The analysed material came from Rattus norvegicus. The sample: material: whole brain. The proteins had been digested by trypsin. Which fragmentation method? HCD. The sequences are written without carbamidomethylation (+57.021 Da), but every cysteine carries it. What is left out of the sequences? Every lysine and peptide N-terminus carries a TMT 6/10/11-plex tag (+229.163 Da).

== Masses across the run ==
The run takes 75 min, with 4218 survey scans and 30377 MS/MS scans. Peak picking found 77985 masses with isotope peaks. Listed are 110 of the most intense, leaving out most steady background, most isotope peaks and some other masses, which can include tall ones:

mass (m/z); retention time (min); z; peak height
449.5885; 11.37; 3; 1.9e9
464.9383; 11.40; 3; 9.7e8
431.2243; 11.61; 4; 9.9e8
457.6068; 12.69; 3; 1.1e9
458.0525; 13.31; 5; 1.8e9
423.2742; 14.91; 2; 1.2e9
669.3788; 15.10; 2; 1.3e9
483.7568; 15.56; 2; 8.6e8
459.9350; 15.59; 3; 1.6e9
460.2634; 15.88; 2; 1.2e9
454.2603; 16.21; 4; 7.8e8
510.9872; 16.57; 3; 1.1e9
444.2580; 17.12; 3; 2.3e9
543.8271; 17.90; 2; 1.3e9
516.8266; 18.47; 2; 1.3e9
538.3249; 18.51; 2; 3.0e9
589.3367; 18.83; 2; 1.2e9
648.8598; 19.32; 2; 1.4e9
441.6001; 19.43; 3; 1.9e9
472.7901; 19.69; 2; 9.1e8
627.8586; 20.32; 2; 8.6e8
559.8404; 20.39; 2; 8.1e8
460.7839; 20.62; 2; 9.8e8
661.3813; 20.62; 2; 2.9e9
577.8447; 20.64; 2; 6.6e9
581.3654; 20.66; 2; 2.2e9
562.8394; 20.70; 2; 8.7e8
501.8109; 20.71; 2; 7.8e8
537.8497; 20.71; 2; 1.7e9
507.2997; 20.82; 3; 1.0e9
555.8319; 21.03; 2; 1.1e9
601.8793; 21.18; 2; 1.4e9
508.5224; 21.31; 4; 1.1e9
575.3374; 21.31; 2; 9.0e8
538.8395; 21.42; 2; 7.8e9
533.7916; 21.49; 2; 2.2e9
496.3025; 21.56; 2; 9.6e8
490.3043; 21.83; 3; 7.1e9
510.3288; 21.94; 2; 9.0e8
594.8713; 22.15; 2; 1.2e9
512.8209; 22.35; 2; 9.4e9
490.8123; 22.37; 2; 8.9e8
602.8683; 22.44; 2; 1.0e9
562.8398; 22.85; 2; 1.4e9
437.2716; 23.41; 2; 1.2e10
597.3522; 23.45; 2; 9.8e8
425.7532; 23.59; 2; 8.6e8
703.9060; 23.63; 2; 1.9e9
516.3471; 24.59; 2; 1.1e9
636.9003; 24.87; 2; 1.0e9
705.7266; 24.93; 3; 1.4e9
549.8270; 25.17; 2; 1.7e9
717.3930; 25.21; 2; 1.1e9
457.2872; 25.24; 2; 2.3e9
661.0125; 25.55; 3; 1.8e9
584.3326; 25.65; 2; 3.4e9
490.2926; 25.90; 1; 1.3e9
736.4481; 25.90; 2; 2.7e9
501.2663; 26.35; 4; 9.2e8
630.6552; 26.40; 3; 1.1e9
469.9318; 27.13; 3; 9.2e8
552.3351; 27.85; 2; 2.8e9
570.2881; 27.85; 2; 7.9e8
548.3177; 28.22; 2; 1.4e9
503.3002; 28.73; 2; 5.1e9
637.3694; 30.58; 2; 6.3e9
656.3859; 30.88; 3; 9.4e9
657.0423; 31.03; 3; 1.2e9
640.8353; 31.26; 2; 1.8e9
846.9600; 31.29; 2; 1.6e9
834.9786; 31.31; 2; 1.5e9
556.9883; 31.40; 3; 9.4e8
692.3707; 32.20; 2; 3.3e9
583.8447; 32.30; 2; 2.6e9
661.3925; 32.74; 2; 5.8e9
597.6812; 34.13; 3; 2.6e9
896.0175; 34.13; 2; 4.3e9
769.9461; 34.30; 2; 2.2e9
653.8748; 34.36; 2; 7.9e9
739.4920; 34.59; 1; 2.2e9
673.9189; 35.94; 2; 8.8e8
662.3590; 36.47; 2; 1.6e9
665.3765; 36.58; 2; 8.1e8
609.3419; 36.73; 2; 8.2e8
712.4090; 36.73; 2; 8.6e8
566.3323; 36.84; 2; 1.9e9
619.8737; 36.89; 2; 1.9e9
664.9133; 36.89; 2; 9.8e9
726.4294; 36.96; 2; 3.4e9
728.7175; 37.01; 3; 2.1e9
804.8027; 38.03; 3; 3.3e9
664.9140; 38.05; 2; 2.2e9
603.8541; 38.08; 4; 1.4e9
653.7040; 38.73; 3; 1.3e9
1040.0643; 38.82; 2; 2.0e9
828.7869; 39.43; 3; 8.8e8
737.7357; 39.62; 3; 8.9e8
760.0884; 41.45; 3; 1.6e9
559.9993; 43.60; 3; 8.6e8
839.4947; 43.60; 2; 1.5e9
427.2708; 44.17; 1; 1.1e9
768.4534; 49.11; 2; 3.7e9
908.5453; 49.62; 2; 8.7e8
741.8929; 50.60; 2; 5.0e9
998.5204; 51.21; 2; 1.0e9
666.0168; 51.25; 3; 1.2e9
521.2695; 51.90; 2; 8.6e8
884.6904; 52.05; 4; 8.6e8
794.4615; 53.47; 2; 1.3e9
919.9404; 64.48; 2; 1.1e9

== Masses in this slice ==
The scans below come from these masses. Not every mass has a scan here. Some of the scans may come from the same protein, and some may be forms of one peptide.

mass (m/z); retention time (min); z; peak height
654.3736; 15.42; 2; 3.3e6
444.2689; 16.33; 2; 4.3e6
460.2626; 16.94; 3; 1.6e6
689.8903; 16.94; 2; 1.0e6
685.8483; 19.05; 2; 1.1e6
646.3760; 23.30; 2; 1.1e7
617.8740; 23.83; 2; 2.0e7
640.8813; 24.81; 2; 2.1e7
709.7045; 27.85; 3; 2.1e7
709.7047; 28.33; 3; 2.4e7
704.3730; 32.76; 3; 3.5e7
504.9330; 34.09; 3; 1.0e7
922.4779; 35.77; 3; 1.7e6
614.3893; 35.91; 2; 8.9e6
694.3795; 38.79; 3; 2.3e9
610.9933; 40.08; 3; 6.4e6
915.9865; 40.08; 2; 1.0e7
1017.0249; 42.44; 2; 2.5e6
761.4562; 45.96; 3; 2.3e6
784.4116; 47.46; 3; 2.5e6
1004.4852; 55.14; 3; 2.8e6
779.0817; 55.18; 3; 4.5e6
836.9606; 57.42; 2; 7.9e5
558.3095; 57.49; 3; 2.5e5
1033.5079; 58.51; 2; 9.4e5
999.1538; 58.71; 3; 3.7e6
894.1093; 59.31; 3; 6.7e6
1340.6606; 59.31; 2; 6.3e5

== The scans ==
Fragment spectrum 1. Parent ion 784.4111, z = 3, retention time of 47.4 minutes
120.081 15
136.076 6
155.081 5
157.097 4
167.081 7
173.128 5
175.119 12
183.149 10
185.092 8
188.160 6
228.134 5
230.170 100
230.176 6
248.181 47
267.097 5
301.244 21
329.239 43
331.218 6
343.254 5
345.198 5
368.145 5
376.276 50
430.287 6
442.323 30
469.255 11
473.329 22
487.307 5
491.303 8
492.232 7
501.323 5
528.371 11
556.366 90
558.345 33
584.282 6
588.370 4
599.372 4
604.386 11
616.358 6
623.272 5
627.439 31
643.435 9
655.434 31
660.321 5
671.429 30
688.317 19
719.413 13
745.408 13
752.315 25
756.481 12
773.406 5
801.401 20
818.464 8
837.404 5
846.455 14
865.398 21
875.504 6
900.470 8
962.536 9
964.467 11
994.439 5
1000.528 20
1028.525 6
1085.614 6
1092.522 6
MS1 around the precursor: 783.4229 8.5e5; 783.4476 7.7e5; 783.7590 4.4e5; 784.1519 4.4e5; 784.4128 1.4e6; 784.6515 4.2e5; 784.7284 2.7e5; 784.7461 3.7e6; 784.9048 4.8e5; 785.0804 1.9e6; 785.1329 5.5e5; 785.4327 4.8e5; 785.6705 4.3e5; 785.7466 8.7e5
Rank 1: DM(ox)MELVQPSISGVDLDK
Est. probability: 0.90
Also possible: DMM(ox)ELVQPSISGVDLDK [0.05]
Peak identities (top candidate): 230.170: intact tag, 345.198: b1, 376.276: y1, 491.303: y2, 492.232: b2, 604.386: y3, 623.272: b3, 688.317: b4-CH4SO, 719.413: y4, 752.315: b4, 801.401: b5-CH4SO, 837.404: a5, 865.398: b5, 875.504: y6, 900.470: b6-CH4SO, 962.536: y7, 964.467: b6, 1028.525: b7-CH4SO, 1092.522: b7

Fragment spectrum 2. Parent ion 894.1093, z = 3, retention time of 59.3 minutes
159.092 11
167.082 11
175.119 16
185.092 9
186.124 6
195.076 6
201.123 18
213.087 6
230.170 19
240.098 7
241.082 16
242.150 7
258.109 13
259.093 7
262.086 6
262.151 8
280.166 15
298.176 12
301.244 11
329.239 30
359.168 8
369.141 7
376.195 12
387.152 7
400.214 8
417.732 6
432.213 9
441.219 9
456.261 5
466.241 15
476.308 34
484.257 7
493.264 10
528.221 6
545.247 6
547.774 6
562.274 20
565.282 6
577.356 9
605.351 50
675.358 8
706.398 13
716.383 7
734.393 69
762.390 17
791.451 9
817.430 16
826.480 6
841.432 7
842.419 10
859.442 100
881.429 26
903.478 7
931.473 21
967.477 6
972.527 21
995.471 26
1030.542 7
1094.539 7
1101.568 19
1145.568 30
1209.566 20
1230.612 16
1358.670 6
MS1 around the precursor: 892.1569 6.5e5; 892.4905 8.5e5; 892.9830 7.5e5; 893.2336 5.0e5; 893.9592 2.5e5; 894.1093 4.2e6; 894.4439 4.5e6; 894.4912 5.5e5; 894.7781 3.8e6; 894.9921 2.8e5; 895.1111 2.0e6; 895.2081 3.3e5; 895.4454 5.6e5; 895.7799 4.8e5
Rank 1: VFEEM(ox)NVDLQEELPSLWNSR
Est. probability: 0.99
Peak identities: 159.092: W immonium, 167.082: int(PS-H2O), 175.119: y1, 185.092: int(PS), 201.123: int(SL), 230.170: intact tag, 240.098: int(QE-H2O), 241.082: int(EE-H2O), 242.150: int(LQ), 258.109: int(QE), 259.093: int(EE), 262.086: int(M(ox)N), 262.151: y2, 280.166: int(LPS-H2O), 298.176: int(LPS), 301.244: a1, 329.239: b1, 359.168: y3-NH3, 369.141: int(QEE-H2O), 376.195: y3, 387.152: int(QEE), 476.308: b2, 484.257: int(PSLW), 545.247: y4-NH3, 562.274: y4, 577.356: a3, 605.351: b3, 675.358: y5, 706.398: a4, 716.383: b4-H2O, 734.393: b4, 762.390: y6, 817.430: b5-CH4SO, 841.432: y7-H2O, 842.419: y7-NH3, 859.442: y7, 881.429: b5, 931.473: b6-CH4SO, 967.477: a6, 972.527: y8, 995.471: b6, 1030.542: b7-CH4SO, 1094.539: b7, 1101.568: y9, 1145.568: b8-CH4SO, 1209.566: b8, 1230.612: y10, 1358.670: y11

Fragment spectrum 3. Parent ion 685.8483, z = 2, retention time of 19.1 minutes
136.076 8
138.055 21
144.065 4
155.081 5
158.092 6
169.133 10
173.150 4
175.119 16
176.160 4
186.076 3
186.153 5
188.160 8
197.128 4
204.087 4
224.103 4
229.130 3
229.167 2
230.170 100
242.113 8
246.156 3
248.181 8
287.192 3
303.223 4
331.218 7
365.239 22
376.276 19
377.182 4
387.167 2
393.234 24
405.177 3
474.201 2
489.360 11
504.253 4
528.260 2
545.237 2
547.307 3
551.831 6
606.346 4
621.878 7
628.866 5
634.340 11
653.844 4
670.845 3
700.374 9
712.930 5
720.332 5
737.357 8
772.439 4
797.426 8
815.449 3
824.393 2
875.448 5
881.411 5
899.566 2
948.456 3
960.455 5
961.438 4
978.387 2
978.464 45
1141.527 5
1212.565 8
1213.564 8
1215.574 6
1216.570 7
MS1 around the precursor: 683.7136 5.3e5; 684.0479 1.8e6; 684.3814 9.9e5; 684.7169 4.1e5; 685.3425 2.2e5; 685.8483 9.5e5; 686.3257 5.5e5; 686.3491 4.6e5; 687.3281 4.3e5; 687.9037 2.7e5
Rank 1: YPGSPGSYSAR
Est. probability: 0.99
Peak identities: 136.076: Y immonium, 158.092: y1-NH3, 175.119: y1, 224.103: int(PGS-H2O), 229.130: y2-NH3, 230.170: intact tag, 242.113: int(PGS), 246.156: y2, 365.239: a1, 393.234: b1, 405.177: int(PGSY), 547.307: b3, 606.346: a4, 634.340: b4, 720.332: y7-NH3, 737.357: y7, 824.393: y8, 875.448: b7, 881.411: y9, 960.455: y10-H2O, 961.438: y10-NH3, 978.464: y10

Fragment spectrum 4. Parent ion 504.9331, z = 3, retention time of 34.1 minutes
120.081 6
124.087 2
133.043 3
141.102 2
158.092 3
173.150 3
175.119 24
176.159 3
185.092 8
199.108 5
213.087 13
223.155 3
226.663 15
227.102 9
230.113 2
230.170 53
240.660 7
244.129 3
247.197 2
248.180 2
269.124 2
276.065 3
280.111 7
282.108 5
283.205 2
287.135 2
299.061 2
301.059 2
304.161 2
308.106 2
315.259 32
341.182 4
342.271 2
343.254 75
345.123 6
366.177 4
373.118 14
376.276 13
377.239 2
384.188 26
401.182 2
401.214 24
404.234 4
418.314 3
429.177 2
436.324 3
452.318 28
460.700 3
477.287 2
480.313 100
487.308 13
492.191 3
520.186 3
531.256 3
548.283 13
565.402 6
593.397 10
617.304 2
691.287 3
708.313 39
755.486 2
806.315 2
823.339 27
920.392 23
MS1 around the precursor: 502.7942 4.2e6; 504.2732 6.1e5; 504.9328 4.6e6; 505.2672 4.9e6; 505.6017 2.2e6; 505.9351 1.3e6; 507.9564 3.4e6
Rank 1: IHIPDCFPER
Est. probability: 0.99
Peak identities: 120.081: F immonium, 133.043: C(cam) immonium, 158.092: y1-NH3, 175.119: y1, 185.092: int(PD-CO), 199.108: int(PE-CO), 213.087: int(PD), 227.102: int(PE), 230.170: intact tag, 240.660: b2++, 276.065: int(DC), 280.111: int(CF-CO), 287.135: y2-NH3, 304.161: y2, 308.106: int(CF), 315.259: a1, 343.254: b1, 373.118: int(PDC), 384.188: y3-NH3, 401.214: y3, 452.318: a2, 460.700: y7++, 480.313: b2, 520.186: int(PDCF), 531.256: y4-NH3, 548.283: y4, 565.402: a3, 593.397: b3, 691.287: y5-NH3, 708.313: y5, 806.315: y6-NH3, 823.339: y6, 920.392: y7

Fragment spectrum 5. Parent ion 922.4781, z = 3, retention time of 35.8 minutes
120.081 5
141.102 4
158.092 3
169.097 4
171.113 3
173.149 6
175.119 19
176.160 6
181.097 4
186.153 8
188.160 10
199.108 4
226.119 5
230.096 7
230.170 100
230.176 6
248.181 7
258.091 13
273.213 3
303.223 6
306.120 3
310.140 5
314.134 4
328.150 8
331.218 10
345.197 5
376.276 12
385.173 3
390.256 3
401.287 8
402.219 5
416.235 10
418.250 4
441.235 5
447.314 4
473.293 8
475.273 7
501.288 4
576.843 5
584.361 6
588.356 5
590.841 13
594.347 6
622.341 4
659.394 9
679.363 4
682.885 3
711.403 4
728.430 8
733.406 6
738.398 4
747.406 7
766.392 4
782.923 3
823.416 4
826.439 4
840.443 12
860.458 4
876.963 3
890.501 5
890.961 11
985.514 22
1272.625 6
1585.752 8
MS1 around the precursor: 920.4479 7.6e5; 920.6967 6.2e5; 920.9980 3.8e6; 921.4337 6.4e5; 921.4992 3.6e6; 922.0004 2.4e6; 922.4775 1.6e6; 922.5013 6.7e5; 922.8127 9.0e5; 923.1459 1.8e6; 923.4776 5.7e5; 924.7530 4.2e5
Rank 1: TSGFGSGKPSEASEPCPTELLR
Est. probability: 0.99
Peak identities: 120.081: F immonium, 158.092: y1-NH3, 175.119: y1, 230.170: intact tag, 303.223: a1, 310.140: int(PTE-H2O), 314.134: int(PSE), 328.150: int(PTE), 331.218: b1, 385.173: int(PSEA), 390.256: a2, 401.287: y3, 418.250: b2, 441.235: int(PTEL), 475.273: b3, 590.841: b8++, 594.347: a4, 622.341: b4, 679.363: b5, 682.885: b10++, 711.403: y6-NH3, 728.430: y6, 738.398: b11-H2O++, 747.406: b11++, 766.392: b6, 782.923: b12++, 823.416: b7, 826.439: b13++, 890.961: b14++, 985.514: y8, 1272.625: y11, 1585.752: y14

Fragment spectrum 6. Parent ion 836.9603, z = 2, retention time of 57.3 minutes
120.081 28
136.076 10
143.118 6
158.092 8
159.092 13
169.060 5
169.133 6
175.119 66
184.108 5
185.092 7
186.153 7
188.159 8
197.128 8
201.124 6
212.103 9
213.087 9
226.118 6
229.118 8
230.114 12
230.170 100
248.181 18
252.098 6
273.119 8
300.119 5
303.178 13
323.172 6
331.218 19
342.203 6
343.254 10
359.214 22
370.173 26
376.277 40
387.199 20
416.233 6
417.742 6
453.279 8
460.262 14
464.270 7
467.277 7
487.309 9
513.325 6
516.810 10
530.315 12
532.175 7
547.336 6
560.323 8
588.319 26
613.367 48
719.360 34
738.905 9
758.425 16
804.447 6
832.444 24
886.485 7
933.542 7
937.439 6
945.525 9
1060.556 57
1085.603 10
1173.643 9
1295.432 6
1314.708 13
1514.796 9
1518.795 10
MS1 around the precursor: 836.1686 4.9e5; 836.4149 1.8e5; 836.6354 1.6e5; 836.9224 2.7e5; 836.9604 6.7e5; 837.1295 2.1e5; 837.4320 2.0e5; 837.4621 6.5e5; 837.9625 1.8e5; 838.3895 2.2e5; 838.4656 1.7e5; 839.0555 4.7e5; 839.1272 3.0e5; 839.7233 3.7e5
Rank 1: ETQMLLDLLPDR
Est. probability: 0.99
Peak identities: 158.092: y1-NH3, 175.119: y1, 185.092: int(PD-CO), 201.124: int(LD-CO), 212.103: int(TQ-H2O), 213.087: int(PD), 229.118: int(LD), 230.114: int(TQ), 230.170: intact tag, 273.119: y2-NH3, 331.218: a1, 342.203: int(LLD), 359.214: b1, 370.173: y3-NH3, 387.199: y3, 460.262: b2, 560.323: a3, 588.319: b3, 613.367: y5, 719.360: b4, 804.447: a5, 832.444: b5, 945.525: b6, 1060.556: b7, 1085.603: y9, 1173.643: b8, 1314.708: y11

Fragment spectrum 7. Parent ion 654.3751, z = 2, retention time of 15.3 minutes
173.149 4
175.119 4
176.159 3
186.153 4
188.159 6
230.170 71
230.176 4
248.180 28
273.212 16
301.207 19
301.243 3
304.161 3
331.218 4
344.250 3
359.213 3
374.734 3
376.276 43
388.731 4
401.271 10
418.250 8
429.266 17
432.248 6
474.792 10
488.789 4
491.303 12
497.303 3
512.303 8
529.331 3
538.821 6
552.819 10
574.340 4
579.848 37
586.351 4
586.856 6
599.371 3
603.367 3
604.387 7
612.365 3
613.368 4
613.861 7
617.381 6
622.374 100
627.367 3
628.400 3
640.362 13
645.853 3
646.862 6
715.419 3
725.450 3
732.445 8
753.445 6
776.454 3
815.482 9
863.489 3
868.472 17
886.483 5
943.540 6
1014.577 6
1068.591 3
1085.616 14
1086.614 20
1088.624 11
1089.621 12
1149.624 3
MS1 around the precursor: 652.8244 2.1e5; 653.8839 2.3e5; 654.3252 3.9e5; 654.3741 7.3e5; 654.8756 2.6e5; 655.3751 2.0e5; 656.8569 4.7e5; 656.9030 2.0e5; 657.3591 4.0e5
Rank 1: AQM(ox)QIDK
Est. probability: 0.90
Also possible: AQM(ox)QLDK [0.10]
Peak identities (top candidate): 230.170: intact tag, 273.212: a1, 301.207: b1, 376.276: y1, 401.271: a2, 429.266: b2, 491.303: y2, 512.303: b3-CH4SO, 604.387: y3, 622.374: parent-CH4SO++, 640.362: b4-CH4SO, 645.853: parent-NH3++, 715.419: y4-NH3, 732.445: y4, 753.445: b5-CH4SO, 815.482: y5-CH4SO, 868.472: b6-CH4SO, 943.540: y6-CH4SO

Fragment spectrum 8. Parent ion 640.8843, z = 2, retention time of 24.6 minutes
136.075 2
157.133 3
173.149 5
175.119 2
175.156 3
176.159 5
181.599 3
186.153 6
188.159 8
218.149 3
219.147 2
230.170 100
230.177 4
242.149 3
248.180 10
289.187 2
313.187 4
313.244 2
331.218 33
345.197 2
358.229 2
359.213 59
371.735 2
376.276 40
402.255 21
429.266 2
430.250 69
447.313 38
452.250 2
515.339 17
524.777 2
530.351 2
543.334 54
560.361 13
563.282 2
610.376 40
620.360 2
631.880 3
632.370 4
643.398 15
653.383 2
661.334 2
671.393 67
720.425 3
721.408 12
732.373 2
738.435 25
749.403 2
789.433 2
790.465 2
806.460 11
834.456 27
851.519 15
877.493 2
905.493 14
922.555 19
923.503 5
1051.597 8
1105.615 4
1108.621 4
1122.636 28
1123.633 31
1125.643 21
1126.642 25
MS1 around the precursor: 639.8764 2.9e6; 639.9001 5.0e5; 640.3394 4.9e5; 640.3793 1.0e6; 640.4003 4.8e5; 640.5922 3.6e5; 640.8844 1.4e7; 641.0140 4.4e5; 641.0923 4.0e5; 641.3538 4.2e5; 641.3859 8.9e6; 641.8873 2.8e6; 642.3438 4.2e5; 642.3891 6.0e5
Rank 1: EALQYAK
Est. probability: 0.99
Peak identities: 136.075: Y immonium, 230.170: intact tag, 242.149: int(LQ), 313.187: int(ALQ), 331.218: a1, 359.213: b1, 376.276: y1, 402.255: a2, 430.250: b2, 447.313: y2, 515.339: a3, 543.334: b3, 610.376: y3, 631.880: parent-H2O++, 632.370: parent-NH3++, 643.398: a4, 653.383: b4-H2O, 671.393: b4, 720.425: y4-H2O, 721.408: y4-NH3, 738.435: y4, 806.460: a5, 834.456: b5, 851.519: y5, 877.493: a6, 905.493: b6, 922.555: y6

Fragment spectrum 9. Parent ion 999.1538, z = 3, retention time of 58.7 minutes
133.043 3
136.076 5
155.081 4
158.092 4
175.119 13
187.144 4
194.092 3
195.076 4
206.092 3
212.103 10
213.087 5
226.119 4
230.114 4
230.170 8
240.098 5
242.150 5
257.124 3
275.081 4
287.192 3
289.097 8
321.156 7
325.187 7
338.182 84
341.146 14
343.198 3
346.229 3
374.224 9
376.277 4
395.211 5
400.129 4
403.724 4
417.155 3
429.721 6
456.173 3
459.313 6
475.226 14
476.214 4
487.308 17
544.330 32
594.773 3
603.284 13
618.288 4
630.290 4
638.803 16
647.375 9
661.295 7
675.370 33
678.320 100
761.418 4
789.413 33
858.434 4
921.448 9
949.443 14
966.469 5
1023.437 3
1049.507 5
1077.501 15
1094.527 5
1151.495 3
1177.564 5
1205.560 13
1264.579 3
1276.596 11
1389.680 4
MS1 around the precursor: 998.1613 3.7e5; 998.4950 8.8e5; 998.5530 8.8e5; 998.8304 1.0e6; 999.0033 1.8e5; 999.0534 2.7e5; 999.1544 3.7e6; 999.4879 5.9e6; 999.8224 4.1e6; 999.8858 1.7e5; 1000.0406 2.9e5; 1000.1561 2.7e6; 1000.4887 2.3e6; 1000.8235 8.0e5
Rank 1: GSLGMNCQQALQTLIQETDPGADYR
Est. probability: 0.99
Peak identities: 133.043: C(cam) immonium, 136.076: Y immonium, 155.081: int(PG), 158.092: y1-NH3, 175.119: y1, 212.103: int(QT-H2O), 213.087: int(DP), 226.119: int(PGA), 230.114: int(QT), 230.170: intact tag, 242.150: int(LQ), 257.124: int(QQ), 275.081: int(NC), 287.192: b1, 289.097: int(CQ), 321.156: y2-NH3, 325.187: int(LQT-H2O), 338.182: y2, 341.146: int(DPGA), 343.198: int(LQT), 346.229: a2, 374.224: b2, 417.155: int(CQQ), 459.313: a3, 487.308: b3, 544.330: b4, 647.375: a5, 661.295: y6-NH3, 675.370: b5, 678.320: y6, 761.418: a6, 789.413: b6, 921.448: a7, 949.443: b7, 1023.437: y9, 1049.507: a8, 1077.501: b8, 1151.495: y10, 1177.564: a9, 1205.560: b9, 1264.579: y11, 1276.596: b10, 1389.680: b11

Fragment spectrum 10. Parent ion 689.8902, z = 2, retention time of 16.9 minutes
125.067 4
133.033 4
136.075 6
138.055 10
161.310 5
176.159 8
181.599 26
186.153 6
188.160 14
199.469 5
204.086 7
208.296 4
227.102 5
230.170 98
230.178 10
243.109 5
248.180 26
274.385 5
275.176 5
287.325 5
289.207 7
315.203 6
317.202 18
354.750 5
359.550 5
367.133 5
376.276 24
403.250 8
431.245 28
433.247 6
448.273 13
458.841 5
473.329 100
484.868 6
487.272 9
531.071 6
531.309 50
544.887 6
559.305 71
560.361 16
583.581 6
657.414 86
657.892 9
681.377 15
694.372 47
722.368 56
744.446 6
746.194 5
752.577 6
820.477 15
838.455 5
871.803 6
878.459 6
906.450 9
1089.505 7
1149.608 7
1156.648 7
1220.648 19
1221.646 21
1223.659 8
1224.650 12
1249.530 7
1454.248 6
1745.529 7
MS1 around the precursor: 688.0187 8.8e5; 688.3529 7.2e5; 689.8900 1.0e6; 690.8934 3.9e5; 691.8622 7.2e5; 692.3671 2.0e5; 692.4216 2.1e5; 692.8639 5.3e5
Rank 1: SNQYPSPK
Est. probability: 0.99
Peak identities: 136.075: Y immonium, 230.170: intact tag, 243.109: int(NQ), 289.207: a1, 317.202: b1, 376.276: y1, 403.250: a2, 431.245: b2, 473.329: y2, 531.309: a3, 559.305: b3, 560.361: y3, 657.414: y4, 681.377: parent-NH3++, 694.372: a4, 722.368: b4, 820.477: y5, 878.459: a6, 906.450: b6

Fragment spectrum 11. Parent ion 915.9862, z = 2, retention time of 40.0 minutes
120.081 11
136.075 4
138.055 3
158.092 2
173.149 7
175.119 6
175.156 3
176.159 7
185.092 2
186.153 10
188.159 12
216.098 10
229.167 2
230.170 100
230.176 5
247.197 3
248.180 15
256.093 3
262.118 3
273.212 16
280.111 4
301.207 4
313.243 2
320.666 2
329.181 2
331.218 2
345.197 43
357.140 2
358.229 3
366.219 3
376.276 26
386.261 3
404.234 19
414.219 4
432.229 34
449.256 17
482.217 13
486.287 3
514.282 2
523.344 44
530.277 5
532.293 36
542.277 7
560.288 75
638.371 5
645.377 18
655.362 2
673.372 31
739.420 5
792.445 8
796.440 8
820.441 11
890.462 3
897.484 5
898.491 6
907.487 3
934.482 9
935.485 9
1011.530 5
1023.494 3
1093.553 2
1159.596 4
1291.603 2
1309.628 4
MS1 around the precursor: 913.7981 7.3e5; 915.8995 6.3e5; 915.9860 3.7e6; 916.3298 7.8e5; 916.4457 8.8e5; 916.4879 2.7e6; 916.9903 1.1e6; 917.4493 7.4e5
Rank 1: DSQLFNTGTDFK
Est. probability: 0.99
Peak identities: 120.081: F immonium, 216.098: int(SQ), 230.170: intact tag, 262.118: int(FN), 329.181: int(SQL), 345.197: b1, 376.276: y1, 404.234: a2, 414.219: b2-H2O, 432.229: b2, 523.344: y2, 532.293: a3, 542.277: b3-H2O, 560.288: b3, 638.371: y3, 645.377: a4, 655.362: b4-H2O, 673.372: b4, 739.420: y4, 792.445: a5, 796.440: y5, 820.441: b5, 897.484: y6, 934.482: b6, 935.485: b6 13C, 1011.530: y7, 1291.603: b10-NH3

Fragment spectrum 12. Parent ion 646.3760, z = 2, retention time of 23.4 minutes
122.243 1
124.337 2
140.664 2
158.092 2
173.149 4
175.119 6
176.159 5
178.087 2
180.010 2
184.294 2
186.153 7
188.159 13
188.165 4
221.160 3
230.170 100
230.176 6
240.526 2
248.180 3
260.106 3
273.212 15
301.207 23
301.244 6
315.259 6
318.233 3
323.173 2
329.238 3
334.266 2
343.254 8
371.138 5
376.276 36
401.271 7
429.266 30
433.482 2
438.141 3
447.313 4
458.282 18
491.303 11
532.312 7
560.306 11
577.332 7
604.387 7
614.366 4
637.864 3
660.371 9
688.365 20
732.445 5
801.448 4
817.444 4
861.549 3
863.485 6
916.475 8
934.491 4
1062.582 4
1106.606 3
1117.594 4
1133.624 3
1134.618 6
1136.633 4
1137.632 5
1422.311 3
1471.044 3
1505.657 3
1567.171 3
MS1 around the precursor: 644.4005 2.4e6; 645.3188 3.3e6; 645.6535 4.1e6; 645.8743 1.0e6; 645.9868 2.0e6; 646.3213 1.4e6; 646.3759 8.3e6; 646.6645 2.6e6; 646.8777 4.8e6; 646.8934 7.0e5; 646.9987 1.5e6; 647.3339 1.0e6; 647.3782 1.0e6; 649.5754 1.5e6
Against scan 7, the neutral mass is about 16.00 Da lighter. Shared peaks include that scan's b1, b2, y1, y2, y3 and y4.
Rank 1: AQMQIDK
Est. probability: 0.90
Also possible: AQMQLDK [0.10]
Peak identities (top candidate): 230.170: intact tag, 273.212: a1, 301.207: b1, 376.276: y1, 401.271: a2, 429.266: b2, 491.303: y2, 532.312: a3, 560.306: b3, 604.387: y3, 637.864: parent-NH3++, 660.371: a4, 688.365: b4, 732.445: y4, 801.448: b5, 863.485: y5, 916.475: b6

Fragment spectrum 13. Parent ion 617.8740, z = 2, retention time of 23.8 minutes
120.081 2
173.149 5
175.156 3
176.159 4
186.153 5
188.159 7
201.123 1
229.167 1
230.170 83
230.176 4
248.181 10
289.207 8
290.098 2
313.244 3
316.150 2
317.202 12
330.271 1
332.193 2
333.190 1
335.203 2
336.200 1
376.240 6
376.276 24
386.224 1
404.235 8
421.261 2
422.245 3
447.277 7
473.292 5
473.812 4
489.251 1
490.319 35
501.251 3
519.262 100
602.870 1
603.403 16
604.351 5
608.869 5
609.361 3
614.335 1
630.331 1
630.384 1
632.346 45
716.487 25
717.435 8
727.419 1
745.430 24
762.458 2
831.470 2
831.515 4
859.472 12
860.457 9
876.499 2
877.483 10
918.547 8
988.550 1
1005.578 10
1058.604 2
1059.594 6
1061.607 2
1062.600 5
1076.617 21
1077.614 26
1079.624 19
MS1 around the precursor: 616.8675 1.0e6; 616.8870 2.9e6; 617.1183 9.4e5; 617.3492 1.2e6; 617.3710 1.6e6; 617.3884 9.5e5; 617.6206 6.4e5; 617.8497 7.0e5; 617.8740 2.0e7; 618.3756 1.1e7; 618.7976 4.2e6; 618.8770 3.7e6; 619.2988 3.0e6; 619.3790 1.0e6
Rank 1: SSDLINK
Est. probability: 0.99
Peak identities: 230.170: intact tag, 289.207: a1, 316.150: int(SDL), 317.202: b1, 376.240: a2, 376.276: y1, 386.224: b2-H2O, 404.235: b2, 473.292: y2-NH3, 490.319: y2, 501.251: b3-H2O, 519.262: b3, 603.403: y3, 604.351: a4, 608.869: parent-H2O++, 609.361: parent-NH3++, 614.335: b4-H2O, 632.346: b4, 716.487: y4, 717.435: a5, 727.419: b5-H2O, 745.430: b5, 831.515: y5, 859.472: b6, 918.547: y6

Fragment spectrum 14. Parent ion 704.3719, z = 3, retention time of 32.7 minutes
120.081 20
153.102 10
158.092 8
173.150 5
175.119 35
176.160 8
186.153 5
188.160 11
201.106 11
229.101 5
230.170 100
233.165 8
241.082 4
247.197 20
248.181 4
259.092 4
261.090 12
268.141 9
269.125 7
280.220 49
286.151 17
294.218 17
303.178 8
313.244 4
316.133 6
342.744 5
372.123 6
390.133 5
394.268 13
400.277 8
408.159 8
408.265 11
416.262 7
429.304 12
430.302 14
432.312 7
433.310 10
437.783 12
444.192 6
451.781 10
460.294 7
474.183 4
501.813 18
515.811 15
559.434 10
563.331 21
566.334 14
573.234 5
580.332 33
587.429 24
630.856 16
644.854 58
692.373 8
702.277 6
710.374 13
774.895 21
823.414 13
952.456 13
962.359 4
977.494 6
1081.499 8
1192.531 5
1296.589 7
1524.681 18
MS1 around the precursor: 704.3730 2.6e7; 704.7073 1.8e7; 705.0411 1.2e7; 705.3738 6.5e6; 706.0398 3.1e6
Rank 1: KPMSQEEMEFIQR
Est. probability: 0.99
Peak identities: 120.081: F immonium, 158.092: y1-NH3, 175.119: y1, 201.106: int(PM-CO), 229.101: int(PM), 230.170: intact tag, 241.082: int(EE-H2O), 259.092: int(EE), 261.090: int(EM), 286.151: y2-NH3, 294.218: b1++, 303.178: y2, 316.133: int(PMS), 342.744: b2++, 372.123: int(EEM-H2O), 390.133: int(EEM), 408.159: int(MEF), 408.265: b3++, 416.262: y3, 444.192: int(PMSQ), 451.781: b4++, 474.183: int(SQEE), 515.811: b5++, 559.434: a1, 563.331: y4, 573.234: int(PMSQE), 580.332: b6++, 587.429: b1, 644.854: b7++, 692.373: y5, 702.277: int(PMSQEE), 710.374: b8++, 774.895: b9++, 823.414: y6, 952.456: y7, 1081.499: y8, 1192.531: y9-NH3, 1296.589: y10, 1524.681: y12

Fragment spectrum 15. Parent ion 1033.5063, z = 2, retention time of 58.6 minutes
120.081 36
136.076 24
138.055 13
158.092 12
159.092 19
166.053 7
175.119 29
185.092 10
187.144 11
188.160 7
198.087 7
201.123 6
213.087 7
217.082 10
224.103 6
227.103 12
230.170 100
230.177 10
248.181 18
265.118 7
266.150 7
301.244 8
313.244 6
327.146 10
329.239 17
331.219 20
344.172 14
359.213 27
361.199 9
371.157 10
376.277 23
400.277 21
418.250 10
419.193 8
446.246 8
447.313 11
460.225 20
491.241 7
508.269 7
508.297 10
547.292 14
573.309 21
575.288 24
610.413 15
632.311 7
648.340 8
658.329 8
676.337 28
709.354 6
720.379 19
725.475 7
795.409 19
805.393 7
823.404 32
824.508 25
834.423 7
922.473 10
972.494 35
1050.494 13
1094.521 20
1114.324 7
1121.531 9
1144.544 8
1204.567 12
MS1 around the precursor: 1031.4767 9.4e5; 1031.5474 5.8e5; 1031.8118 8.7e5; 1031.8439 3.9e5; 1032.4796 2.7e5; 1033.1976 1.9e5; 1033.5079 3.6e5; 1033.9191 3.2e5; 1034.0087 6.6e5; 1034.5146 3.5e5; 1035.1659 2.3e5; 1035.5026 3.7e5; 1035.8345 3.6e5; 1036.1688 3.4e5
Rank 1: ESETFVGDYTLSFWR
Est. probability: 0.99
Peak identities: 120.081: F immonium, 136.076: Y immonium, 158.092: y1-NH3, 159.092: W immonium, 175.119: y1, 201.123: int(LS), 217.082: int(SE), 230.170: intact tag, 265.118: int(YT), 331.219: a1, 344.172: y2-NH3, 359.213: b1, 361.199: y2, 418.250: a2, 419.193: int(FVGD), 446.246: b2, 491.241: y3-NH3, 508.269: y3, 547.292: a3, 575.288: b3, 648.340: a4, 658.329: b4-H2O, 676.337: b4, 795.409: a5, 805.393: b5-H2O, 823.404: b5, 922.473: b6, 972.494: y7, 1094.521: b8, 1144.544: y9

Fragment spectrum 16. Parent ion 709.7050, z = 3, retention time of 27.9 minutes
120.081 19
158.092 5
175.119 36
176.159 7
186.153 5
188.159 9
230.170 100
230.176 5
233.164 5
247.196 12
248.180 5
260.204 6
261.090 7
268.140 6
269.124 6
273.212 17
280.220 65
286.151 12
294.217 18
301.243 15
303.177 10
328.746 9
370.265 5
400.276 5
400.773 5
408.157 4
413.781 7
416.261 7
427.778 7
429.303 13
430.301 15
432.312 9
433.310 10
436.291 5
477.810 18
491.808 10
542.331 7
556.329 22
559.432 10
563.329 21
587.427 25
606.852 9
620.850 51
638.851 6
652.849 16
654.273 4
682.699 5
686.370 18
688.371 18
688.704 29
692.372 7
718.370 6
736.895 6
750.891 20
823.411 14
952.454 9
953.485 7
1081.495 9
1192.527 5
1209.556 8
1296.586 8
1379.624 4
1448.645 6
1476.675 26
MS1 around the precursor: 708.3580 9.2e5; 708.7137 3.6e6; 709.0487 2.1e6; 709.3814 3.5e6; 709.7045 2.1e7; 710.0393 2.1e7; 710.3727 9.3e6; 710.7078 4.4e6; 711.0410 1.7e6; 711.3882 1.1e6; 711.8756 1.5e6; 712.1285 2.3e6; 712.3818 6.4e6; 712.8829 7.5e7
Compared with scan 14, the neutral mass is about 16.00 Da heavier. Recurring here: that scan's y2, y3, y4, y5, y6, y7, y8 and y10. Shifted by that mass, divided by the ion's charge: scan 14's b7++ to 652.849, b8++ to 718.370.
Rank 1: KPM(ox)SQEEMEFIQR
Est. probability: 0.99
Peak identities: 120.081: F immonium, 158.092: y1-NH3, 175.119: y1, 230.170: intact tag, 286.151: y2-NH3, 294.217: b1++, 303.177: y2, 408.157: int(MEF), 416.261: y3, 559.432: a1, 563.329: y4, 587.427: b1, 652.849: b7++, 688.371: parent-CH4SO+++, 688.704: parent-CH4SO+++ 13C, 692.372: y5, 718.370: b8++, 823.411: y6, 952.454: y7, 1081.495: y8, 1192.527: y9-NH3, 1209.556: y9, 1296.586: y10, 1379.624: y11-CH4SO, 1476.675: y12-CH4SO

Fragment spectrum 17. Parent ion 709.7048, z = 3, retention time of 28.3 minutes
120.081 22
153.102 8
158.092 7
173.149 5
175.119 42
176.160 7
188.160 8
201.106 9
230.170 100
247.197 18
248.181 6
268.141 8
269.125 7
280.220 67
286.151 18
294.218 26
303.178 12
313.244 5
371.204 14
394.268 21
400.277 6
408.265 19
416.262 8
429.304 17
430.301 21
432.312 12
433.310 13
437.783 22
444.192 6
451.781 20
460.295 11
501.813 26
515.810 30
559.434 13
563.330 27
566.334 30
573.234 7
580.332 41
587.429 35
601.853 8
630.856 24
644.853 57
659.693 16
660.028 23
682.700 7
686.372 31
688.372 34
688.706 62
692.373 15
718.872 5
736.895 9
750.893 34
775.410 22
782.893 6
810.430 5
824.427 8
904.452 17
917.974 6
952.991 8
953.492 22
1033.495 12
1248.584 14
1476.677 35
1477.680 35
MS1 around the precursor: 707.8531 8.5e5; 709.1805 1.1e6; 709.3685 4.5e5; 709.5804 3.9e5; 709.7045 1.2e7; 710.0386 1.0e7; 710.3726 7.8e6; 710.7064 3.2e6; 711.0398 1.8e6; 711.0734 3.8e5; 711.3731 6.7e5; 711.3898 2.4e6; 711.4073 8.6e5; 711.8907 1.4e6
The same precursor as scan 16 and at about the same time. A modification may sit on another residue here, which would move the fragments between the two sites. The peaks in common include scan 16's b1, b1++, y1, y2, y3, y4 and y5.
Rank 1: KPMSQEEM(ox)EFIQR
Est. probability: 0.99
Peak identities: 120.081: F immonium, 158.092: y1-NH3, 175.119: y1, 230.170: intact tag, 286.151: y2-NH3, 294.218: b1++, 303.178: y2, 408.265: b3++, 416.262: y3, 444.192: int(PMSQ), 451.781: b4++, 515.810: b5++, 559.434: a1, 563.330: y4, 573.234: int(PMSQE), 580.332: b6++, 587.429: b1, 644.853: b7++, 688.372: parent-CH4SO+++, 688.706: parent-CH4SO+++ 13C, 692.373: y5, 775.410: y6-CH4SO, 782.893: b9++, 904.452: b11-NH3++, 1033.495: y8-CH4SO, 1248.584: y10-CH4SO, 1476.677: y12-CH4SO, 1477.680: y12-CH4SO 13C

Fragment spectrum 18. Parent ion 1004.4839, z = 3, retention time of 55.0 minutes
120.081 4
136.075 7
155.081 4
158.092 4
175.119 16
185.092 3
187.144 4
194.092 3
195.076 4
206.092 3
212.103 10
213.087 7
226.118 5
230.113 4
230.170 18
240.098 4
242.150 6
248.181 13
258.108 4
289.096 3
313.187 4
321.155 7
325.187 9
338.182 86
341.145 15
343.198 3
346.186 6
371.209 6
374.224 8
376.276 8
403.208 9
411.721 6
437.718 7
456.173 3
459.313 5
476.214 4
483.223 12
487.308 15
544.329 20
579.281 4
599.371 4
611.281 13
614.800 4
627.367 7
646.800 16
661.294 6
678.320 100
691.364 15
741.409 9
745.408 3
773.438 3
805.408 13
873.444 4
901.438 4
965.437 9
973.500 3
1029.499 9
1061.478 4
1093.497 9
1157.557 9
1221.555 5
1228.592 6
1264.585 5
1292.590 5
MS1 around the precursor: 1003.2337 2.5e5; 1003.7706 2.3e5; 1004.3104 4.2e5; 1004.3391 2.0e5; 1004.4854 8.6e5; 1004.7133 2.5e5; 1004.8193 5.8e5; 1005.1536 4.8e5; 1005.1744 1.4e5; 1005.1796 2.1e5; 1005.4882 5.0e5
Against scan 9, the neutral mass is about 15.99 Da heavier. Shared peaks include scan 9's b2, b3, b4, y1, y2, y6 and y11. Shifted by that mass: scan 9's b5 to 691.364, b6 to 805.408, b7 to 965.437, b8 to 1093.497, b9 to 1221.555.
Rank 1: GSLGM(ox)NCQQALQTLIQETDPGADYR
Est. probability: 0.99
Peak identities: 136.075: Y immonium, 155.081: int(PG), 158.092: y1-NH3, 175.119: y1, 185.092: int(DP-CO), 212.103: int(QT-H2O), 213.087: int(DP), 226.118: int(PGA), 230.113: int(QT), 230.170: intact tag, 240.098: int(QE-H2O), 242.150: int(LQ), 258.108: int(QE), 289.096: int(CQ), 313.187: int(QAL), 321.155: y2-NH3, 325.187: int(LQT-H2O), 338.182: y2, 341.145: int(DPGA), 343.198: int(LQT), 374.224: b2, 459.313: a3, 487.308: b3, 544.329: b4, 627.367: b5-CH4SO, 661.294: y6-NH3, 678.320: y6, 691.364: b5, 741.409: b6-CH4SO, 805.408: b6, 901.438: b7-CH4SO, 965.437: b7, 1029.499: b8-CH4SO, 1093.497: b8, 1157.557: b9-CH4SO, 1221.555: b9, 1228.592: b10-CH4SO, 1264.585: y11, 1292.590: b10

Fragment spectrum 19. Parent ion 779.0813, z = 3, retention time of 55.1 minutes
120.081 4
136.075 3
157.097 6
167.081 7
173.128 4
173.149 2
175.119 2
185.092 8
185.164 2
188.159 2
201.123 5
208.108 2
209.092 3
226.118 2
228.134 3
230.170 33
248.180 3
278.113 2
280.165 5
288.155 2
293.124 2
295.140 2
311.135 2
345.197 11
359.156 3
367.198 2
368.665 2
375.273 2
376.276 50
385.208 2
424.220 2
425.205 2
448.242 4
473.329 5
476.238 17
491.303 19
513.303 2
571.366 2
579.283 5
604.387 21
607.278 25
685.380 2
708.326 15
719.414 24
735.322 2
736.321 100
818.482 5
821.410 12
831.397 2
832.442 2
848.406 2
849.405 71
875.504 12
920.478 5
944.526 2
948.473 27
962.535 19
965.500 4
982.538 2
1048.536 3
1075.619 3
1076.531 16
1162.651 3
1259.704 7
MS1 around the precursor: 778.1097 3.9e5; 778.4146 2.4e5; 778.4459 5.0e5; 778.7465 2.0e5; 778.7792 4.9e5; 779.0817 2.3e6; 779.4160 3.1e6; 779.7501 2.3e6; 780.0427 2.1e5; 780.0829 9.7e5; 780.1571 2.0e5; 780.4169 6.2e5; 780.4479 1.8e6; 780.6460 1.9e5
Compared with scan 1, the neutral mass is about 15.99 Da lighter. Shared peaks include scan 1's b1, y1, y2, y3, y4, y6 and y7. Moved by the same mass: that scan's b2 to 476.238, b3 to 607.278, b4 to 736.321, b5 to 849.405, b6 to 948.473.
Rank 1: DMMELVQPSISGVDLDK
Est. probability: 0.99
Peak identities: 157.097: int(GV), 167.081: int(PS-H2O), 173.128: int(SI-CO), 185.092: int(PS), 201.123: int(SI), 226.118: int(QP), 228.134: int(VQ), 230.170: intact tag, 288.155: int(SIS), 345.197: b1, 359.156: int(SGVD), 376.276: y1, 385.208: int(PSIS), 448.242: a2, 476.238: b2, 491.303: y2, 579.283: a3, 604.387: y3, 607.278: b3, 685.380: y11-H2O++, 708.326: a4, 719.414: y4, 736.321: b4, 818.482: y5, 821.410: a5, 831.397: b5-H2O, 849.405: b5, 875.504: y6, 920.478: a6, 944.526: y7-H2O, 948.473: b6, 962.535: y7, 1048.536: a7, 1075.619: y8, 1076.531: b7, 1162.651: y9, 1259.704: y10

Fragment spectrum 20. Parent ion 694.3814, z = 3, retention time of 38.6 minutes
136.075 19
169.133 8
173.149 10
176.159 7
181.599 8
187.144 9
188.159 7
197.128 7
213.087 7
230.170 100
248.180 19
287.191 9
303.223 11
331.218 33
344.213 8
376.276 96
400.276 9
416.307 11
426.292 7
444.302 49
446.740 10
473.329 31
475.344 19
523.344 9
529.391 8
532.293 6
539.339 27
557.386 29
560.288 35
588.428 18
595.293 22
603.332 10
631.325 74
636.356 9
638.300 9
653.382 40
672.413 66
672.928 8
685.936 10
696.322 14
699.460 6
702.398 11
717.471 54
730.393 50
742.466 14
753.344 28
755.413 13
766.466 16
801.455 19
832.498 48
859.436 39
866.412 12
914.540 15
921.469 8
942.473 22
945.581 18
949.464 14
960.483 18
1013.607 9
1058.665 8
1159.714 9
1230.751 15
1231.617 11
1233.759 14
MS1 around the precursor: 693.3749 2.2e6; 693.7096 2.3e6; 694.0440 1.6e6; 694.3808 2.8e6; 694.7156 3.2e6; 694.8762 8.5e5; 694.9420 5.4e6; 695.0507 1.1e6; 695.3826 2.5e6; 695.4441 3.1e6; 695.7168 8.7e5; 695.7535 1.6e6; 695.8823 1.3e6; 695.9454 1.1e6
Rank 1: NSEAVETLNQLNYK
Est. probability: 0.99
Peak identities: 136.075: Y immonium, 230.170: intact tag, 344.213: b1, 376.276: y1, 532.293: a3, 539.339: y2, 560.288: b3, 603.332: a4, 631.325: b4, 636.356: y3-NH3, 653.382: y3, 702.398: a5, 730.393: b5, 766.466: y4, 859.436: b6, 942.473: b7-H2O, 960.483: b7

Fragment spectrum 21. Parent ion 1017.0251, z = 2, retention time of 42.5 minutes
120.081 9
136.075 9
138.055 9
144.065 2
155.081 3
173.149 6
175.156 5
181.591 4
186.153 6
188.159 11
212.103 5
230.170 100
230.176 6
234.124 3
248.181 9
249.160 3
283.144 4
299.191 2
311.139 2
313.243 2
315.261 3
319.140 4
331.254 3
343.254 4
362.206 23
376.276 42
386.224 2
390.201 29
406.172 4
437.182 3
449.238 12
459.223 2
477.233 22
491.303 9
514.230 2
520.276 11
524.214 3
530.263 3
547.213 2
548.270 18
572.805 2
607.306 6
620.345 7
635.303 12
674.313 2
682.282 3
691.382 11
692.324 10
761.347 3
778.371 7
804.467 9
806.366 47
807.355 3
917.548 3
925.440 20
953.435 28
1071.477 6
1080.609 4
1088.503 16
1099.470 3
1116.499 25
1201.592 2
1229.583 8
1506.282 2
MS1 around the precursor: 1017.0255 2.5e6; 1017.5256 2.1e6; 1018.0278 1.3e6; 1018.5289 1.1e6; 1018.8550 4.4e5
Rank 1: CSASGNFYILAEDK
Est. probability: 0.99
Peak identities: 120.081: F immonium, 136.075: Y immonium, 230.170: intact tag, 283.144: int(FY-CO), 311.139: int(FY), 319.140: int(GNF), 362.206: a1, 376.276: y1, 390.201: b1, 406.172: int(SGNF), 449.238: a2, 459.223: b2-H2O, 477.233: b2, 491.303: y2, 520.276: a3, 530.263: b3-H2O, 548.270: b3, 607.306: a4, 620.345: y3, 635.303: b4, 674.313: b5-H2O, 691.382: y4, 692.324: b5, 778.371: a6, 804.467: y5, 806.366: b6, 917.548: y6, 925.440: a7, 953.435: b7, 1080.609: y7, 1088.503: a8, 1099.470: b8-NH3, 1116.499: b8, 1201.592: a9, 1229.583: b9

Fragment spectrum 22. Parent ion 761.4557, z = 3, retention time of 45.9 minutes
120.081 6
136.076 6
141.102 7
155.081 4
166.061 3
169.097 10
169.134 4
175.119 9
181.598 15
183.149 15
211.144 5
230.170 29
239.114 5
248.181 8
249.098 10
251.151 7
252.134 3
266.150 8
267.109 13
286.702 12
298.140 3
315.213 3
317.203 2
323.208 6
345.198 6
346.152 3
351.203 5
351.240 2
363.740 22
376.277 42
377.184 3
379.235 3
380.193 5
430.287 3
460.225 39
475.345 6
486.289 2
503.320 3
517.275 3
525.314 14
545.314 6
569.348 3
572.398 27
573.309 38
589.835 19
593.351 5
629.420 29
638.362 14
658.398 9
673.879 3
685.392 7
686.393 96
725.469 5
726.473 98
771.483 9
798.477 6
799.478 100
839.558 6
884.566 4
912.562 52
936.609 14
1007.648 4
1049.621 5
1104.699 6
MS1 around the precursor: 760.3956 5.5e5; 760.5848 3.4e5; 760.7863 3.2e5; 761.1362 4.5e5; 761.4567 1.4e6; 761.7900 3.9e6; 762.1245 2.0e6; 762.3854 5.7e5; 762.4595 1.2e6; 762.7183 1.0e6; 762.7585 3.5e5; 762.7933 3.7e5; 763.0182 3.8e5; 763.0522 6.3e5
Rank 1: DDILIIHEPAPLPGPVK
Est. probability: 0.99
Peak identities: 141.102: int(PA-CO), 155.081: int(PG), 169.097: int(PA), 183.149: int(PL-CO), 211.144: int(PL), 230.170: intact tag, 239.114: int(HE-CO), 249.098: int(HE-H2O), 251.151: int(IH), 252.134: int(PGP), 266.150: int(PAP), 267.109: int(HE), 286.702: y3++, 298.140: int(EPA), 315.213: y4++, 317.203: a1, 345.198: b1, 351.203: int(PGPV), 363.740: y5++, 376.277: y1, 379.235: int(PAPL), 380.193: int(IHE), 460.225: b2, 475.345: y2, 525.314: b7++, 545.314: a3, 572.398: y3, 573.309: b3, 589.835: b8++, 629.420: y4, 638.362: b9++, 658.398: a4, 673.879: b10++, 686.393: b4, 726.473: y5, 771.483: a5, 799.478: b5, 839.558: y6, 884.566: a6, 912.562: b6, 936.609: y7, 1007.648: y8, 1049.621: b7, 1104.699: y9

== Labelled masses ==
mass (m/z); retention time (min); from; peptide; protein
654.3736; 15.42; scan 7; AQM(ox)QIDK; KIAA1549 homolog (D3Z9D0)
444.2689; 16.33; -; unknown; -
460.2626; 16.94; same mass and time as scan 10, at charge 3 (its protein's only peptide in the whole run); SNQYPSPK; Suco (rests on one peptide)
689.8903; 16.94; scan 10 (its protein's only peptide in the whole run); SNQYPSPK; Suco (rests on one peptide)
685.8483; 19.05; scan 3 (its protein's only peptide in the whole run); YPGSPGSYSAR; Qpct (rests on one peptide)
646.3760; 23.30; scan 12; AQMQIDK; KIAA1549 homolog (D3Z9D0)
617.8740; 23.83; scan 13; SSDLINK; KIAA1549 homolog (D3Z9D0)
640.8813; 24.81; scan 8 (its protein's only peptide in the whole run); EALQYAK; Rmnd5a (rests on one peptide)
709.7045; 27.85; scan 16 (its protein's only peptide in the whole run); KPM(ox)SQEEMEFIQR; Kgd4 (rests on one peptide)
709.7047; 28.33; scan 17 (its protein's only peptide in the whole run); KPMSQEEM(ox)EFIQR; Kgd4 (rests on one peptide)
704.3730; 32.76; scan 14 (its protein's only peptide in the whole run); KPMSQEEMEFIQR; Kgd4 (rests on one peptide)
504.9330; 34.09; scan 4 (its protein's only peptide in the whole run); IHIPDCFPER; Kctd8 (rests on one peptide)
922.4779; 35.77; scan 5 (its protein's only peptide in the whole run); TSGFGSGKPSEASEPCPTELLR; Mtcl1 (rests on one peptide)
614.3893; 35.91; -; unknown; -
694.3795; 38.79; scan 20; NSEAVETLNQLNYK; Lmtk2
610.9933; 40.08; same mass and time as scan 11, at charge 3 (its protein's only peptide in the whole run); DSQLFNTGTDFK; Bltp3b (rests on one peptide)
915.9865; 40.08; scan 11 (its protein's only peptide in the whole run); DSQLFNTGTDFK; Bltp3b (rests on one peptide)
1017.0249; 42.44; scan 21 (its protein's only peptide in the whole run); CSASGNFYILAEDK; Iars2 (rests on one peptide)
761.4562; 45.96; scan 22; DDILIIHEPAPLPGPVK; KIAA1549 homolog (D3Z9D0)
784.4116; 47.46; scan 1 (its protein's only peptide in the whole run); DM(ox)MELVQPSISGVDLDK (site uncertain); Scgn (rests on one peptide)
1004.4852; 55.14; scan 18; GSLGM(ox)NCQQALQTLIQETDPGADYR; Glg1
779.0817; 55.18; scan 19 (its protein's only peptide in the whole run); DMMELVQPSISGVDLDK; Scgn (rests on one peptide)
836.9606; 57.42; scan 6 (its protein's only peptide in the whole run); ETQMLLDLLPDR; Adenosine deaminase-like (A0ABK0M726) (rests on one peptide)
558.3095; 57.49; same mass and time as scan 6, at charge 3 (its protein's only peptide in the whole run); ETQMLLDLLPDR; Adenosine deaminase-like (A0ABK0M726) (rests on one peptide)
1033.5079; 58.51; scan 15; ESETFVGDYTLSFWR; Plcg1
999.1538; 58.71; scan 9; GSLGMNCQQALQTLIQETDPGADYR; Glg1
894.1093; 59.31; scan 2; VFEEM(ox)NVDLQEELPSLWNSR; Bin1
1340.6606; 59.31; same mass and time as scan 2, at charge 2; VFEEM(ox)NVDLQEELPSLWNSR; Bin1

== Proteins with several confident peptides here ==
- Scans 7, 12, 13 and 22: 3 peptides of KIAA1549 homolog (Kiaa1549, D3Z9D0). These scans cover residues 1242-1248, 1352-1368 and 1554-1560 of its 1937 residues.